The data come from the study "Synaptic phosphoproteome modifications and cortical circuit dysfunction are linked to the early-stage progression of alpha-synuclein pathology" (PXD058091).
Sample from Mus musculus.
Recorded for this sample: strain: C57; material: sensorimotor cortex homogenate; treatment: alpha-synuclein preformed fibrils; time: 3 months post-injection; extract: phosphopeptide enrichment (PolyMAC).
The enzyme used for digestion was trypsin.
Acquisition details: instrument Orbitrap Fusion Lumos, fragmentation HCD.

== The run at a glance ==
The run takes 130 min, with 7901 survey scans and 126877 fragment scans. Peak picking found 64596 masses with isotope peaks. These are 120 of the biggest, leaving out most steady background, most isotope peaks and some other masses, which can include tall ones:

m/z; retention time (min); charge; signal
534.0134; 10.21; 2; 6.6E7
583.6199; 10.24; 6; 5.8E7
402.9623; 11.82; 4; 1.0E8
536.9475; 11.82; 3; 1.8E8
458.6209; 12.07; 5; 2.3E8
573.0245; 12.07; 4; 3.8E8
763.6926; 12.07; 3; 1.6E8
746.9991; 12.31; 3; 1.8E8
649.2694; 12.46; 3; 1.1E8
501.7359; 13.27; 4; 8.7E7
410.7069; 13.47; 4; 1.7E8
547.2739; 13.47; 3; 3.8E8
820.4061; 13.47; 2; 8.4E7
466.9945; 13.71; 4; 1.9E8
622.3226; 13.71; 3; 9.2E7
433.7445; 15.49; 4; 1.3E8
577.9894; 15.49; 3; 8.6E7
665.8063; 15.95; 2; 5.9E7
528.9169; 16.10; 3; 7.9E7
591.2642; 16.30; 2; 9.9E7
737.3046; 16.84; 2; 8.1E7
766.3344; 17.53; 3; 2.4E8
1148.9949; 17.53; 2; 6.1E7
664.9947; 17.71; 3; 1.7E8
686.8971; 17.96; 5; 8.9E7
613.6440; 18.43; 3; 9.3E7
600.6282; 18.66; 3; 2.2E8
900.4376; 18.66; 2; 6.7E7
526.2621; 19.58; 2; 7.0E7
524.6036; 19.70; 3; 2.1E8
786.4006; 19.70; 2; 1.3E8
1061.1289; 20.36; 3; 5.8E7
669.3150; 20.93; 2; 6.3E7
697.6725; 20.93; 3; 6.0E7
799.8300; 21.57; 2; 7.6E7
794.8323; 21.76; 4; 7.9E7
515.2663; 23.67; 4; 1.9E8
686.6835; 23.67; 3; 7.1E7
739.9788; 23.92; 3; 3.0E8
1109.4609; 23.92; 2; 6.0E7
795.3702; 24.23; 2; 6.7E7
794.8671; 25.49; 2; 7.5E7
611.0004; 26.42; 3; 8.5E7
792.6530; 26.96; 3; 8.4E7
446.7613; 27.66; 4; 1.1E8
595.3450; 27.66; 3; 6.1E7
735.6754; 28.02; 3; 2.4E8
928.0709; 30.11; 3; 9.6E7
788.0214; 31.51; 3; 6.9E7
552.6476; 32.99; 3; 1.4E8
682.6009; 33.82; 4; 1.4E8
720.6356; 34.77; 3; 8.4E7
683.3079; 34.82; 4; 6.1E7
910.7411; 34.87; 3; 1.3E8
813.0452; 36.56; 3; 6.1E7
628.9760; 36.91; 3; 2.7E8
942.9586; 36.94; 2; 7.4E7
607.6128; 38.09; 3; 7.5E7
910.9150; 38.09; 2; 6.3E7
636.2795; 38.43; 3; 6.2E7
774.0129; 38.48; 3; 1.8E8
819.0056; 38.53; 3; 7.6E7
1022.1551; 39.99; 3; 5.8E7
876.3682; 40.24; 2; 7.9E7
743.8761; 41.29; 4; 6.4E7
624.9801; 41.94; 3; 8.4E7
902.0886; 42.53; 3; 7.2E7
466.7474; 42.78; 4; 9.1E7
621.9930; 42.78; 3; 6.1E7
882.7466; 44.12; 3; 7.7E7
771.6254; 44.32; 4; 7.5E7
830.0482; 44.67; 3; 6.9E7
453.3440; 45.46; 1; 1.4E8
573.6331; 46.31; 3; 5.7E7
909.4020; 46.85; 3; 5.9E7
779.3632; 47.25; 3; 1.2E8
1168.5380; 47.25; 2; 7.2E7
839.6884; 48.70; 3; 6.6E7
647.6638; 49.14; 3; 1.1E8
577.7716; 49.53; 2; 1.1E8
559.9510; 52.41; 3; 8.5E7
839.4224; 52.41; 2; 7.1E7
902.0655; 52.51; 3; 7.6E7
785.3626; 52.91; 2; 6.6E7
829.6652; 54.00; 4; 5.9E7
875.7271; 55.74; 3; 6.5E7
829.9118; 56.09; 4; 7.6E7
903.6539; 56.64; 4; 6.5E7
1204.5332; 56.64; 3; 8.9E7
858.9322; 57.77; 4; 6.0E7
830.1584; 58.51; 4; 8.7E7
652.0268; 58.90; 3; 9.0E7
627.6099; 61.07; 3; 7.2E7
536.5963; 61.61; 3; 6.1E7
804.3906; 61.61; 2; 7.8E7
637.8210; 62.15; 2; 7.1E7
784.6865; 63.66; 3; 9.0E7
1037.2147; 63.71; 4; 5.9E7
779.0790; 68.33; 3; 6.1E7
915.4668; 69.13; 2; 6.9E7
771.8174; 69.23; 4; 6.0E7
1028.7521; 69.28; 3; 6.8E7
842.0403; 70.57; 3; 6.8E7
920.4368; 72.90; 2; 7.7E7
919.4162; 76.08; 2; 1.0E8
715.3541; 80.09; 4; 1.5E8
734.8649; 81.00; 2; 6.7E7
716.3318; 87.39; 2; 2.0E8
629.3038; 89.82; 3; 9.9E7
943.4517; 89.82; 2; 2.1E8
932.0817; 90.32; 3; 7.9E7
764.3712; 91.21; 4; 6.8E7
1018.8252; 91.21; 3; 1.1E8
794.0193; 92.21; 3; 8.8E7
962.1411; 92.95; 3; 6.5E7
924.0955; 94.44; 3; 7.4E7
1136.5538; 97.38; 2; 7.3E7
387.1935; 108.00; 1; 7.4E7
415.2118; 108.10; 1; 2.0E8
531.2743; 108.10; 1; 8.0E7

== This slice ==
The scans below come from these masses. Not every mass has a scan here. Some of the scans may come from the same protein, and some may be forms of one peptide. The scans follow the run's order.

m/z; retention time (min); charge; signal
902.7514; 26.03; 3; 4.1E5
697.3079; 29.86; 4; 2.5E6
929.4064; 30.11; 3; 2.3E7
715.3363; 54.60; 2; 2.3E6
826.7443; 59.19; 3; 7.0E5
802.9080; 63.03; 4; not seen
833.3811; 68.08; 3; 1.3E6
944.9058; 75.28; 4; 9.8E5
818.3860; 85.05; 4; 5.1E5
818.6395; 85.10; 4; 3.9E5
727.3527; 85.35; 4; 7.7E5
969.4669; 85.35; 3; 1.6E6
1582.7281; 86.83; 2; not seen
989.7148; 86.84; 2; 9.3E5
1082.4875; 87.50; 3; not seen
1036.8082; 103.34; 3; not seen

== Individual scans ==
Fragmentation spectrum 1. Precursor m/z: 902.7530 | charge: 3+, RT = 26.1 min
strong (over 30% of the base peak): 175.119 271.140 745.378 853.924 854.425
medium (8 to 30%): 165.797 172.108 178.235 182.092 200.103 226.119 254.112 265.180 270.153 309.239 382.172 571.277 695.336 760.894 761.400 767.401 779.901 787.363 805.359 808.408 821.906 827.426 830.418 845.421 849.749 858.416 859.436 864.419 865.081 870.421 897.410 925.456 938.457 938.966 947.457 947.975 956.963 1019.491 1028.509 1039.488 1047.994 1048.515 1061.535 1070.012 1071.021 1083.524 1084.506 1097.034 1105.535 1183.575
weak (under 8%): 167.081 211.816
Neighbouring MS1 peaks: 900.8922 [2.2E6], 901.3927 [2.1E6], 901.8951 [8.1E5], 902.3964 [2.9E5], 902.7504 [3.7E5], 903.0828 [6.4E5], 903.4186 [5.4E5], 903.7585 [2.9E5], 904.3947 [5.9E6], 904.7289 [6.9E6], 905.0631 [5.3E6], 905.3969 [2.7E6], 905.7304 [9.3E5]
Fragment annotation: y1 +R at 175.119; y7 at 827.426; y14^2+ at 745.378; b2 +QA at 200.103; b3 +A at 271.140; y16-H3PO4^2+ at 830.418; y20-H3PO4^2+ at 1019.491; y21-H3PO4^2+ at 1070.012; y22-H3PO4^2+ at 1105.535; b2-H2O at 182.092; b3-NH3 at 254.112; b4-NH3 at 382.172; a2 at 172.108
Match: QAAQATGSPHTS[Phospho]PTHGGGRPMPMPVR
Posterior probability: 85%
Alternative assignments: another sequence or form (15%)
From: Dystrobrevin (Dtnb, G3UXK0)

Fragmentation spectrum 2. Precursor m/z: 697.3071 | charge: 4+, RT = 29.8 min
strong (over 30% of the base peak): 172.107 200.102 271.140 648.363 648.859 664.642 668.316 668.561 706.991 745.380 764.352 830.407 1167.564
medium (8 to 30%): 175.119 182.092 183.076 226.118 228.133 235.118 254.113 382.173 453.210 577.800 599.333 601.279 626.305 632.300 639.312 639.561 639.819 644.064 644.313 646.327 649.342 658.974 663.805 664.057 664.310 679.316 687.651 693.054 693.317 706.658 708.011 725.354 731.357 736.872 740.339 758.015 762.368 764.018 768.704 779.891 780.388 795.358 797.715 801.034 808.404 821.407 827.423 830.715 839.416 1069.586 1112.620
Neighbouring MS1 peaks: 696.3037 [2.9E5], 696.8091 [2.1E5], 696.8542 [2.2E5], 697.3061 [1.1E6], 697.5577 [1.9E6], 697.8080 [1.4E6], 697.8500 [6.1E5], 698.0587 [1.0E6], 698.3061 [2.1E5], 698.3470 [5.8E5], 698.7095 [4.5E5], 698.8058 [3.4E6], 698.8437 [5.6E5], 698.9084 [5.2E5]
Compared with scan 1, this peptide measures about 79.96 Da heavier. The peaks in common include scan 1's b2, b3, y1, y7 and y14^2+.
Fragment annotation: y1 +R at 175.119; y5 at 599.333; y7 +PM at 827.423; y11^2+ at 577.800; y12^2+ +H at 646.327; y14^2+ +PT at 745.380; y18^3+ at 664.642; b2 +QA at 200.102; b3 +A at 271.140; y14-NH3^2+ at 736.872; y15-H3PO4^2+ at 779.891; y16-H3PO4^2+ at 830.407; b2-H2O at 182.092; b2-NH3 at 183.076; b3-NH3 at 254.113; b4-NH3 at 382.173; b5-NH3 at 453.210; a2 at 172.107; precursor-NH3^4+ at 693.054; y15-H3PO4^2+ iso1 at 780.388
Match: QAAQATGS[Phospho]PHTS[Phospho]PTHGGGRPMPMPVR
Posterior probability: 70%
Alternative assignments: QAAQAT[Phospho]GSPHTS[Phospho]PTHGGGRPMPMPVR (10%); another sequence or form (20%)
The peaks do not settle the modification site.
From: Dystrobrevin (Dtnb, G3UXK0)

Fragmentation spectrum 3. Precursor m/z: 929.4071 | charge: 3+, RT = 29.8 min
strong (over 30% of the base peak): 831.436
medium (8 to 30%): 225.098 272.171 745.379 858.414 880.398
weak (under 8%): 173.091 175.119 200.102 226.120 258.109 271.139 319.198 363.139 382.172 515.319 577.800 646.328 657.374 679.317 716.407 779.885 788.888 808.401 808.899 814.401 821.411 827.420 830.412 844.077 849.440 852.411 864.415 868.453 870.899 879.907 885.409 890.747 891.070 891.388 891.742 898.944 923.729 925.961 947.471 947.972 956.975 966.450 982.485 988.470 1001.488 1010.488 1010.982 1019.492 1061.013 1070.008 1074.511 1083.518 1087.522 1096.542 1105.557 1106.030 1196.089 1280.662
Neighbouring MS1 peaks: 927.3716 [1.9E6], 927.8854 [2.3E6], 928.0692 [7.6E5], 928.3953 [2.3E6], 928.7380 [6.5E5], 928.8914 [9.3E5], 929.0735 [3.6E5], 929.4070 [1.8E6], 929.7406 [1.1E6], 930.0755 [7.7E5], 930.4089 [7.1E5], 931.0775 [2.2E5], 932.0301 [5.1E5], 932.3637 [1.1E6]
Against scan 1, this peptide measures about 79.96 Da heavier. Recurring here: scan 1's b2, b3, y1, y7 and y14^2+.
Fragment annotation: y1 +R at 175.119; y7 at 827.420; y11^2+ at 577.800; y12^2+ +H at 646.328; y14^2+ +PT at 745.379; b2 +QA at 200.102; b3 +A at 271.139; y15-H3PO4^2+ at 779.885; y16-H3PO4^2+ at 830.412; y17-H3PO4^2+ at 898.944; y18-H3PO4^2+ at 947.471; y20-H3PO4^2+ at 1019.492; b4-NH3 at 382.172; precursor-NH3^3+ at 923.729; y18-H3PO4^2+ iso1 at 947.972
Match: QAAQAT[Phospho]GSPHTS[Phospho]PTHGGGRPMPMPVR
Posterior probability: 65%
Alternative assignments: QAAQATGS[Phospho]PHTS[Phospho]PTHGGGRPMPMPVR (20%); another sequence or form (15%)
The peaks do not settle the modification site.
From: Dystrobrevin (Dtnb, G3UXK0)

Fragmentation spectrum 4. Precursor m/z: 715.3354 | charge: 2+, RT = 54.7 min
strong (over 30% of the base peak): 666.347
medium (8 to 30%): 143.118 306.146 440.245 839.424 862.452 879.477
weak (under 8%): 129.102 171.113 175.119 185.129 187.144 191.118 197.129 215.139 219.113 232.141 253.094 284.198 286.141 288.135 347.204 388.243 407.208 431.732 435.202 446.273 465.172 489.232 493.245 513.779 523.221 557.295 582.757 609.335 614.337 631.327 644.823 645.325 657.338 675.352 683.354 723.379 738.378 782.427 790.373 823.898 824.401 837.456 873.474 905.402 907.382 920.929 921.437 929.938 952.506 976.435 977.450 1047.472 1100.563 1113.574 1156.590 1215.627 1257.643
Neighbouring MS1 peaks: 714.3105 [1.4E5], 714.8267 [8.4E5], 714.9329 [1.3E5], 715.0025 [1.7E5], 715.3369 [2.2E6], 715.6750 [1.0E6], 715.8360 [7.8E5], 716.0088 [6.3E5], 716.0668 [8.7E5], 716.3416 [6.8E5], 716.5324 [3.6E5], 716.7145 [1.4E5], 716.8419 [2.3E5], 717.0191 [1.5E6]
Fragment annotation: y1 +R at 175.119; y2 +G at 232.141; y3 +R at 388.243; y5 +PE at 614.337; y8 +PVS[Phospho] at 977.450; y8^2+ at 489.232; b2 +AF at 219.113; b3 +S at 306.146; y6-H3PO4 at 683.354; y7-H3PO4 at 782.427; y8-H3PO4 at 879.477; y8-H3PO4^2+ at 440.245; y9-H3PO4^2+ at 513.779; y10-H3PO4 at 1113.574; y10-H3PO4^2+ at 557.295; b3-H2O at 288.135; b4-H2O at 435.202; b6-H2O at 631.327; b10-H3PO4 at 1100.563; a2 at 191.118; precursor-H3PO4^2+ at 666.347; internal PV at 197.129
Match: AFSFPVS[Phospho]PERGR
Posterior probability: 99%
From: Dapper homolog 3 (Dact3, Q0PHV7)

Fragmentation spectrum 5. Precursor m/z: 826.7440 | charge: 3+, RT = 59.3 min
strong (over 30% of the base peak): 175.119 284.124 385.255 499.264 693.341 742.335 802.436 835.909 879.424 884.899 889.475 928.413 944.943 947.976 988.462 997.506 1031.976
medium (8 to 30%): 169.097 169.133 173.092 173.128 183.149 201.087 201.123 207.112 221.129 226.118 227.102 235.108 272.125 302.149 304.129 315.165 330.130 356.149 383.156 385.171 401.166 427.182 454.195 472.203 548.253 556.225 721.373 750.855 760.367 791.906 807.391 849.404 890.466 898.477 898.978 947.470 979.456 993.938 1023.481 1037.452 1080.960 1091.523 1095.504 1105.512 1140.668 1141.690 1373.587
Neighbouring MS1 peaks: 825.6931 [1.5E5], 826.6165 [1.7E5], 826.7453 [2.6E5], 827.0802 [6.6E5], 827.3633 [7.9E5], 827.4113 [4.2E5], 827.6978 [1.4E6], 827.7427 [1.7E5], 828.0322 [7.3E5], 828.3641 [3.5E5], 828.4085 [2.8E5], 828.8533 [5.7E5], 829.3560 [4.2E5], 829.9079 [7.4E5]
Fragment annotation: y1 +R at 175.119; y7 at 802.436; y10 +PLK at 1140.668; y15^2+ at 849.404; y17^2+ +PV at 947.470; b2 +IS at 201.123; y17-H3PO4^2+ at 898.477; b10-H2O at 979.456; a2 at 173.128; y17-H3PO4^2+ iso1 at 898.978; y17^2+ iso1 at 947.976
Match: ISPADTPVSESSS[Phospho]PLKSEVLAQR
Posterior probability: 55%
Alternative assignments: ISPADTPVSESS[Phospho]SPLKSEVLAQR (15%); ISPADTPVSES[Phospho]SSPLKSEVLAQR (10%); ISPADTPVS[Phospho]ESSSPLKSEVLAQR (5%)
The peaks do not settle the modification site.
From: T-box brain protein 1 (Tbr1, Q64336)

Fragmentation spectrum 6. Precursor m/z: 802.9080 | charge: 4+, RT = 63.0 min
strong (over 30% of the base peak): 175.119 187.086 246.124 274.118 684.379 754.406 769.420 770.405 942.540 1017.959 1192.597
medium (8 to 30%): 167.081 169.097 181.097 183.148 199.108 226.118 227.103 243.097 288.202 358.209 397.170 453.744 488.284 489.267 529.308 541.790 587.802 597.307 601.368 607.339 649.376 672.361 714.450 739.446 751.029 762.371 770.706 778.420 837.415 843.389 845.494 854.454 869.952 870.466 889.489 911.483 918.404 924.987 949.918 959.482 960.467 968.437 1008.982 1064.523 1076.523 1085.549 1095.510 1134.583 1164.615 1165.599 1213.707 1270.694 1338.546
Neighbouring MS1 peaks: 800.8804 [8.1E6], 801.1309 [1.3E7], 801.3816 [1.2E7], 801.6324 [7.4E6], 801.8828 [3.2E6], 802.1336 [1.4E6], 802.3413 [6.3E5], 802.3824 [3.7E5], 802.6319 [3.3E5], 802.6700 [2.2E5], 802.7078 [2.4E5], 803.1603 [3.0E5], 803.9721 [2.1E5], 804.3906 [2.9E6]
Fragment annotation: y1 +R at 175.119; y2 +L at 288.202; y4 +AE at 488.284; y5 +L at 601.368; y6 +L at 714.450; y7 +M at 845.494; y8 +P at 942.540; y15^2+ at 869.952; y16^2+ +T[Phospho] at 960.467; y17^2+ +P at 1008.982; b5 at 649.376; b6 +E at 778.420; b7^2+ +Q at 453.744; b8^2+ +A at 489.267; b10 +SQ at 1192.597; b18^2+ at 1076.523; y16-H3PO4^2+ at 911.483; y18-NH3^2+ at 1064.523; b10-H2O^2+ at 587.802; a10 at 1164.615
Match: LRLEHEQASQPT[Phospho]PEKAQQN[Deamidated]PMLLAELR
Posterior probability: 40%
Alternative assignments: LRLEHEQASQPT[Phospho]PEKAQQNPMLLAELR with an M+1 precursor (25%); LRLEHEQAS[Phospho]QPTPEKAQQNPMLLAELR with an M+1 precursor (10%); LRLEHEQASQPT[Phospho]PEKAQ[Deamidated]QNPMLLAELR (10%); another sequence or form (15%)
From: Dystrobrevin (Dtnb, G3UXK0), if the peptide is right

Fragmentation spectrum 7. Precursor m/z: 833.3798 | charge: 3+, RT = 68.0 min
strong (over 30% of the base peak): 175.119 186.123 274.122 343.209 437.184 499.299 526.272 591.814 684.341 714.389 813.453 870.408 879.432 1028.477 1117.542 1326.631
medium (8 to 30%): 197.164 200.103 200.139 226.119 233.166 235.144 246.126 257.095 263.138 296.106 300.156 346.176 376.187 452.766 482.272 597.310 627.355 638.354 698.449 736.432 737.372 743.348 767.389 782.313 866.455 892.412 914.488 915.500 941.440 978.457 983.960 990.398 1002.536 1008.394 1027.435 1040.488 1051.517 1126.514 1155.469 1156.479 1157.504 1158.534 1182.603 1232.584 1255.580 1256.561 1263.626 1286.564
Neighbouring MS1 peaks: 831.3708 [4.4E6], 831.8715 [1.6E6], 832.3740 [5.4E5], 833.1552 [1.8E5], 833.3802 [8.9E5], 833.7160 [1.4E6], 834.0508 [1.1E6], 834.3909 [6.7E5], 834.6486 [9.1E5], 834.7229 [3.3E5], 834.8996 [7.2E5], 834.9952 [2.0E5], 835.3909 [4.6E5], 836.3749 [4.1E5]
Fragment annotation: y1 +R at 175.119; y4 +PNL at 499.299; y5 +Q at 627.355; y6 +S at 714.389; y7 +V at 813.453; y8 +T at 914.488; y4-NH3 at 482.272; y13-H2O^2+ at 737.372
Match: KYSSC[Carbamidomethyl]S[Phospho]TIFLDDSTVSQPNLR
Posterior probability: 15%
Alternative assignments: KYSS[Phospho]C[Carbamidomethyl]STIFLDDSTVSQPNLR (15%); KYS[Phospho]SC[Carbamidomethyl]STIFLDDSTVSQPNLR (15%); KYSSC[Carbamidomethyl]ST[Phospho]IFLDDSTVSQPNLR (15%); another sequence or form (40%)
The peaks do not settle the modification site.
From: Cyclin-Y-like protein 1 (Ccnyl1, D3YUJ3), if the peptide is right

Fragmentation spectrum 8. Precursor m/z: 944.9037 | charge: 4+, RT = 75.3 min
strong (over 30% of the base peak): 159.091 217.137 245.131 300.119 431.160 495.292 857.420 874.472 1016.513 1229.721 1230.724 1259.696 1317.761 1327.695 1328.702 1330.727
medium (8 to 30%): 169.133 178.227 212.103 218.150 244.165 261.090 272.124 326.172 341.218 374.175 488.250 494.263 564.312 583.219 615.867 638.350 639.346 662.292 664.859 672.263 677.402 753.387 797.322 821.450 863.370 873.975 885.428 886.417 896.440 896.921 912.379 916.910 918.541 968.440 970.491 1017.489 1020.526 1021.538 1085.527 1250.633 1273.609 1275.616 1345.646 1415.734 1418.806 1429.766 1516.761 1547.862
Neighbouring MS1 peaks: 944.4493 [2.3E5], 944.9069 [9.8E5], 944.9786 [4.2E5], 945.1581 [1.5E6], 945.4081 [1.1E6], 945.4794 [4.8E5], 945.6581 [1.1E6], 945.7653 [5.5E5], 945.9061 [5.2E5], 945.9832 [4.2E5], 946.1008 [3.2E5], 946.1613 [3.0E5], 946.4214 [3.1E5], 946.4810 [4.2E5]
Fragment annotation: no ion series assigned
Match: unidentified

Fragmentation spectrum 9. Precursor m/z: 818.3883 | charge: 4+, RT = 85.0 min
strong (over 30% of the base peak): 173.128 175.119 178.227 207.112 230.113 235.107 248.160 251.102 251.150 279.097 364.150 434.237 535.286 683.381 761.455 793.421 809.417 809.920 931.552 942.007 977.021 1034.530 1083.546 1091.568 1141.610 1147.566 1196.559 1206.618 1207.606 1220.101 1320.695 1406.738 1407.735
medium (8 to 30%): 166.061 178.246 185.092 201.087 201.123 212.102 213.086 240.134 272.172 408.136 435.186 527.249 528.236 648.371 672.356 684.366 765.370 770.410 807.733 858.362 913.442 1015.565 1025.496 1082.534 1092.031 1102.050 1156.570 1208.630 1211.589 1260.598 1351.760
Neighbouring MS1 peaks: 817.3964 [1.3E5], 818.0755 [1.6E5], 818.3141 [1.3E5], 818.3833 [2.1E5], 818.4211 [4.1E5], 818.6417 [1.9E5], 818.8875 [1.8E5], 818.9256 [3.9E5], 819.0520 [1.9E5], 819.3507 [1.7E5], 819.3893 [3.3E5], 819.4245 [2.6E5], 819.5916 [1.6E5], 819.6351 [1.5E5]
Fragment annotation: y1 +R at 175.119; y9 at 1015.565; y12^2+ +GRD at 672.356; y14^2+ +EL at 793.421; y17^2+ +PSL at 942.007; b2 +AY at 235.107; b3 +E at 364.150; b4 +A at 435.186; y22-H3PO4^2+ at 1220.101; a2 at 207.112
Match: AYEAVSIEQDDS[Phospho]PSLELGRDHSFIATIAR
Posterior probability: 85%
Alternative assignments: another sequence or form (15%)
From: Leucine-rich repeat transmembrane neuronal protein 4 (Lrrtm4, Q80XG9)
Another precursor seems to contribute: QTSLDC[Carbamidomethyl]GILITWTK [z=2] - b2 at 230.113; y2 at 248.160; y3 at 434.237; y4 at 535.286; y5 at 648.371; y6 at 761.455; y8 at 931.552; y10 at 1206.618; y12 at 1406.738

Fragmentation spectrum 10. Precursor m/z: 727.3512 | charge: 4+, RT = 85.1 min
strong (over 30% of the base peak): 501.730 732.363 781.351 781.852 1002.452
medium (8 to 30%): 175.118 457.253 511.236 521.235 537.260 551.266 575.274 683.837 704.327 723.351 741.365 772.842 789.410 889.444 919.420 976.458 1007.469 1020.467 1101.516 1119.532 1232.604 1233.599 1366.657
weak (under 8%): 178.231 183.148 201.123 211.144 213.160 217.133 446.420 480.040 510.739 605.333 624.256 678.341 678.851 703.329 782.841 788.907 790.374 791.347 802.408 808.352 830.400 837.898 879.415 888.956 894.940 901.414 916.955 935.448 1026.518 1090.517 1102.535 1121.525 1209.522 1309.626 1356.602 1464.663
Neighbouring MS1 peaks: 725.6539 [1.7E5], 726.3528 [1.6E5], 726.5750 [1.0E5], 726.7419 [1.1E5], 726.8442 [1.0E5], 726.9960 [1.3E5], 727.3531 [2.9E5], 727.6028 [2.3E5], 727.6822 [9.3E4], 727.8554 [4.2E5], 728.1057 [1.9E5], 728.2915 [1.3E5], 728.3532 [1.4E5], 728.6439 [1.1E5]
Fragment annotation: y1 +R at 175.118; y4 +PQG at 457.253; y5 +S[Phospho] at 624.256; y12 at 1464.663; y13^2+ +P at 781.351; y13^3+ at 521.235; y14^2+ +L at 837.898; b6 at 575.274; b7 +E at 704.327; b8 +S at 791.347; b9 +Q at 919.420; b10 +T at 1020.467; b11 +V at 1119.532; b12 +I at 1232.604; b25^2+ at 1366.657; y7-H3PO4 at 802.408; y8-H3PO4 at 889.444; y9-H3PO4 at 1026.518; y12-H3PO4^2+ at 683.837; y13-H3PO4^2+ at 732.363; y13-NH3^2+ at 772.842; y14-H3PO4^2+ at 788.907; y16-NH3^2+ at 935.448; b9-H2O at 901.414; b10-H2O at 1002.452; b11-H2O at 1101.516; internal LP-CO at 183.148; internal TV at 201.123; internal LP at 211.144; internal VI at 213.160; y13^2+ iso1 at 781.852; y14-H3PO4^2+ iso1 at 789.410; b12 iso1 at 1233.599
Match: PPPPGEESQTVILPPGWHSYLS[Phospho]PQGR
Posterior probability: 95%
From: Growth arrest-specific protein 7 (Gas7, F6QB26)

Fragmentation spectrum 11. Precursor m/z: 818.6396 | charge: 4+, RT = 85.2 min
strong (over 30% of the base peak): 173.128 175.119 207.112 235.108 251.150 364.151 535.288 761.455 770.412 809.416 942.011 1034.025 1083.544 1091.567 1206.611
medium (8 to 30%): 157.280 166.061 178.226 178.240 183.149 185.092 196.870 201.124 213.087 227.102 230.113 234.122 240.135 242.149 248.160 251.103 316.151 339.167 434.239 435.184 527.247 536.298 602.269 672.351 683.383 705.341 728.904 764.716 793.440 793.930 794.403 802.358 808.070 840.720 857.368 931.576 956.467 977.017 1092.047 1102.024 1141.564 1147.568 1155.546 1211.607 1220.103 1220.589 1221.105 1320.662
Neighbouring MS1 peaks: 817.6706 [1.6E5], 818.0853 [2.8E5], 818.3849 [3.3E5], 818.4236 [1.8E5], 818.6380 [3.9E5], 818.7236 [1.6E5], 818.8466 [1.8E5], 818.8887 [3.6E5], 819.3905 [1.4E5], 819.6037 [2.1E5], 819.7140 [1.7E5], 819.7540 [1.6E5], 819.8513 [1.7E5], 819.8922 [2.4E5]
Fragment annotation: y1 +R at 175.119; y13^2+ at 728.904; y17^2+ at 942.011; b2 +AY at 235.108; b3 +E at 364.151; b4 +A at 435.184; y19-H3PO4^2+ at 1034.025; y22-H3PO4^2+ at 1220.103; a2 at 207.112
Match: AYEAVSIEQDDS[Phospho]PSLELGRDHSFIATIAR with an M+1 precursor
Posterior probability: 85%
Alternative assignments: another sequence or form (15%)
From: Leucine-rich repeat transmembrane neuronal protein 4 (Lrrtm4, Q80XG9)

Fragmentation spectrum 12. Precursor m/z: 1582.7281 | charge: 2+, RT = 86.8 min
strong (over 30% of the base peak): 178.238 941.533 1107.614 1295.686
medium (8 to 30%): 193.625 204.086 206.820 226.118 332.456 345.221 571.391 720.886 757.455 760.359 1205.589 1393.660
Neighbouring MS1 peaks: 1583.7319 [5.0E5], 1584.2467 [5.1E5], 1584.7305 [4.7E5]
Fragment annotation: y3 +GLR at 345.221; y5 +LL at 571.391; y7 +AD at 757.455; y9 +PS at 941.533; y11 +PS[Phospho] at 1205.589; y13 +ST at 1393.660; y11-H3PO4 at 1107.614; y13-H3PO4 at 1295.686
Match: DTSSNDINGGVEPTPSTVSTPS[Phospho]PSADLLGLR
Posterior probability: 60%
Alternative assignments: another sequence or form (40%)
From: AP-2 complex subunit alpha-1 (Ap2a1, P17426), if the peptide is right

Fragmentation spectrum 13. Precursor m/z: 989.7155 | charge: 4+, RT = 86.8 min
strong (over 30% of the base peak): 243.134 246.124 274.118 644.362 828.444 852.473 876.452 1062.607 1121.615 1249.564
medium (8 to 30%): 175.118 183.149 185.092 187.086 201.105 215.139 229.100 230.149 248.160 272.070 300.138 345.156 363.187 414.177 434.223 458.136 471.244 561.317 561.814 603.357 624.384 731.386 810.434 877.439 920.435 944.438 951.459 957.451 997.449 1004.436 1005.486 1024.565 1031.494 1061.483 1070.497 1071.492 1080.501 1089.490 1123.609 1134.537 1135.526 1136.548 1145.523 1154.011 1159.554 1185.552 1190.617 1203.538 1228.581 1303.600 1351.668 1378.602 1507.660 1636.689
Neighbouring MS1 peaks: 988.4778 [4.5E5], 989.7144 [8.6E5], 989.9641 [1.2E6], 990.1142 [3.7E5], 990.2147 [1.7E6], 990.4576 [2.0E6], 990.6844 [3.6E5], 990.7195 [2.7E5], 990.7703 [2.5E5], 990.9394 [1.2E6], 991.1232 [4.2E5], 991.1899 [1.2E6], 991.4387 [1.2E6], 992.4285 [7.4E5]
Fragment annotation: y3 +SEK at 363.187; y4 +A at 434.223; y6 +PL at 644.362; y7 +S at 731.386; y8 +P at 828.444; y10 +PV at 1024.565; y11 +P at 1121.615; y11^2+ at 561.317; y19^2+ at 1070.497; b2 +SW at 274.118; b3 +A at 345.156; b8 at 944.438; b10 +SK at 1159.554; y8-H2O at 810.434; y19-H2O^2+ at 1061.483; b4-H2O at 414.177; a2 at 246.124; internal PMA at 300.138
Match: SWASLFHDSKPSASSPMAYVETKC[Carbamidomethyl]S[Phospho]PPVPSPLASEK
Posterior probability: 35%
Alternative assignments: SWASLFHDSKPSASS[Phospho]PMAYVETKC[Carbamidomethyl]SPPVPSPLASEK (20%); SWASLFHDSKPSASSPMAY[Phospho]VETKC[Carbamidomethyl]SPPVPSPLASEK (15%); SWASLFHDSKPSAS[Phospho]SPMAYVETKC[Carbamidomethyl]SPPVPSPLASEK (5%); another sequence or form (25%)
The peaks do not settle the modification site.
From: Ubiquitin carboxyl-terminal hydrolase 10 (Usp10, P52479), if the peptide is right

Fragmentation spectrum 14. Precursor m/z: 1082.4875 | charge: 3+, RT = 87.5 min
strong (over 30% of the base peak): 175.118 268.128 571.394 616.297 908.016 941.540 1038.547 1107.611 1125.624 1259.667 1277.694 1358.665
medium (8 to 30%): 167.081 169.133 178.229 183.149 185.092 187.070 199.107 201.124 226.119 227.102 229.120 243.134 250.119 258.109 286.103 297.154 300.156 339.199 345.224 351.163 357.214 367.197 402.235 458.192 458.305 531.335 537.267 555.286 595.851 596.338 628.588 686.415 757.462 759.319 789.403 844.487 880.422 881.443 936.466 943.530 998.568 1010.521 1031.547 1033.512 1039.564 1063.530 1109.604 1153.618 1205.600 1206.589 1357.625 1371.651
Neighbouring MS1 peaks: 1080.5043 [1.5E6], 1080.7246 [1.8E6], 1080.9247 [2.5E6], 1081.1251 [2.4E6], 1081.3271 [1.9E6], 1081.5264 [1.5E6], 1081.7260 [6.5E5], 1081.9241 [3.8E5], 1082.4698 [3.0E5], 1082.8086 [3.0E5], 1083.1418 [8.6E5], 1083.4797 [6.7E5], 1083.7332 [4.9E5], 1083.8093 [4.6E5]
Fragment annotation: y1 +R at 175.118; y3 +GL at 345.224; y4 +L at 458.305; y5 +L at 571.394; y6 +D at 686.415; y7 +A at 757.462; y8 +S at 844.487; y9 +P at 941.540; y11 +PS[Phospho] at 1205.600; y11-H3PO4 at 1107.611; y17-H3PO4^2+ at 880.422; b3-H2O at 286.103; internal ADL at 300.156
Match: DTSSNDINGGVEPTPSTVS[Phospho]TPS[Phospho]PSADLLGLR with an M+1 precursor
Posterior probability: 10%
Alternative assignments: DTSSNDINGGVEPTPSTVST[Phospho]PS[Phospho]PSADLLGLR with an M+1 precursor (10%); DTS[Phospho]SNDINGGVEPTPSTVSTPS[Phospho]PSADLLGLR with an M+1 precursor (5%); DTS[Phospho]SNDINGGVEPTPSTVS[Phospho]TPSPSADLLGLR with an M+1 precursor (5%); another sequence or form (70%)
The peaks do not settle the modification site.
From: AP-2 complex subunit alpha-1 (Ap2a1, P17426), if the peptide is right

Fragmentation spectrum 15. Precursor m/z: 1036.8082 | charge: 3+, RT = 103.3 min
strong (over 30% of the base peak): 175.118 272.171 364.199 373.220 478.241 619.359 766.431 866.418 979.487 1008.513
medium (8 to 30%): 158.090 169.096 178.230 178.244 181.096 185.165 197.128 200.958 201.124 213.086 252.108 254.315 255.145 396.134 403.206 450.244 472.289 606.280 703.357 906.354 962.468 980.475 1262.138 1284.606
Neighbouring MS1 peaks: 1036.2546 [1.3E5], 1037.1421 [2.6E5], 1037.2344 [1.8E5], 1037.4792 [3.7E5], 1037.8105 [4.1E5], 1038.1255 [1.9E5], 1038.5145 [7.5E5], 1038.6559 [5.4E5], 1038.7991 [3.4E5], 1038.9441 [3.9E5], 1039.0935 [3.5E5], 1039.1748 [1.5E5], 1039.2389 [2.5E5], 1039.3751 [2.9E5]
Fragment annotation: y1 +R at 175.118; y2 +P at 272.171; y3 +T at 373.220; y4 +V at 472.289; y5 +F at 619.359; y6 +F at 766.431; y8 +NQ at 1008.513; b3 +[Acetyl]-ALH at 364.199; b4 +N at 478.241; b6 +PQ at 703.357; b7 +Y at 866.418; b8 +I at 979.487; y1-NH3 at 158.090; y2-NH3 at 255.145; b8-NH3 at 962.468; a4 at 450.244; internal VT at 201.124; internal PD at 213.086; internal HN at 252.108
Match: [Acetyl]-ALHNPQYIFGDFS[Phospho]PDEFNQFFVTPR
Posterior probability: 99%
From: Ubiquitin carboxyl-terminal hydrolase 10 (Usp10, P52479)

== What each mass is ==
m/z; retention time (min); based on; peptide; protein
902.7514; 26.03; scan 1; QAAQATGSPHTS[Phospho]PTHGGGRPMPMPVR; Dtnb
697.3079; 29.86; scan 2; QAAQATGS[Phospho]PHTS[Phospho]PTHGGGRPMPMPVR (site uncertain); Dtnb
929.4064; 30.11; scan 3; QAAQAT[Phospho]GSPHTS[Phospho]PTHGGGRPMPMPVR (site uncertain); Dtnb
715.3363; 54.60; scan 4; AFSFPVS[Phospho]PERGR; Dact3
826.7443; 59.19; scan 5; ISPADTPVSESSS[Phospho]PLKSEVLAQR (site uncertain); Tbr1
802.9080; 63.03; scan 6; LRLEHEQASQPT[Phospho]PEKAQQN[Deamidated]PMLLAELR (only a guess); Dtnb, if the peptide is right
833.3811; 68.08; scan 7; KYSSC[Carbamidomethyl]S[Phospho]TIFLDDSTVSQPNLR (only a guess); Ccnyl1, if the peptide is right
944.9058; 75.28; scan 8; not assigned; -
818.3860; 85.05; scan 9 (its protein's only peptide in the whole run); AYEAVSIEQDDS[Phospho]PSLELGRDHSFIATIAR; Lrrtm4 (rests on one peptide)
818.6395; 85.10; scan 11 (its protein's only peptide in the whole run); AYEAVSIEQDDS[Phospho]PSLELGRDHSFIATIAR with an M+1 precursor; Lrrtm4 (rests on one peptide)
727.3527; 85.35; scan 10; PPPPGEESQTVILPPGWHSYLS[Phospho]PQGR; Gas7
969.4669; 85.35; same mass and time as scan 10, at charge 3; PPPPGEESQTVILPPGWHSYLS[Phospho]PQGR; Gas7
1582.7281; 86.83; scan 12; DTSSNDINGGVEPTPSTVSTPS[Phospho]PSADLLGLR (uncertain); Ap2a1, if the peptide is right
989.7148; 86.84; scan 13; SWASLFHDSKPSASSPMAYVETKC[Carbamidomethyl]S[Phospho]PPVPSPLASEK (only a guess); Usp10, if the peptide is right
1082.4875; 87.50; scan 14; DTSSNDINGGVEPTPSTVS[Phospho]TPS[Phospho]PSADLLGLR with an M+1 precursor (only a guess); Ap2a1, if the peptide is right
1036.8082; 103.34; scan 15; [Acetyl]-ALHNPQYIFGDFS[Phospho]PDEFNQFFVTPR; Usp10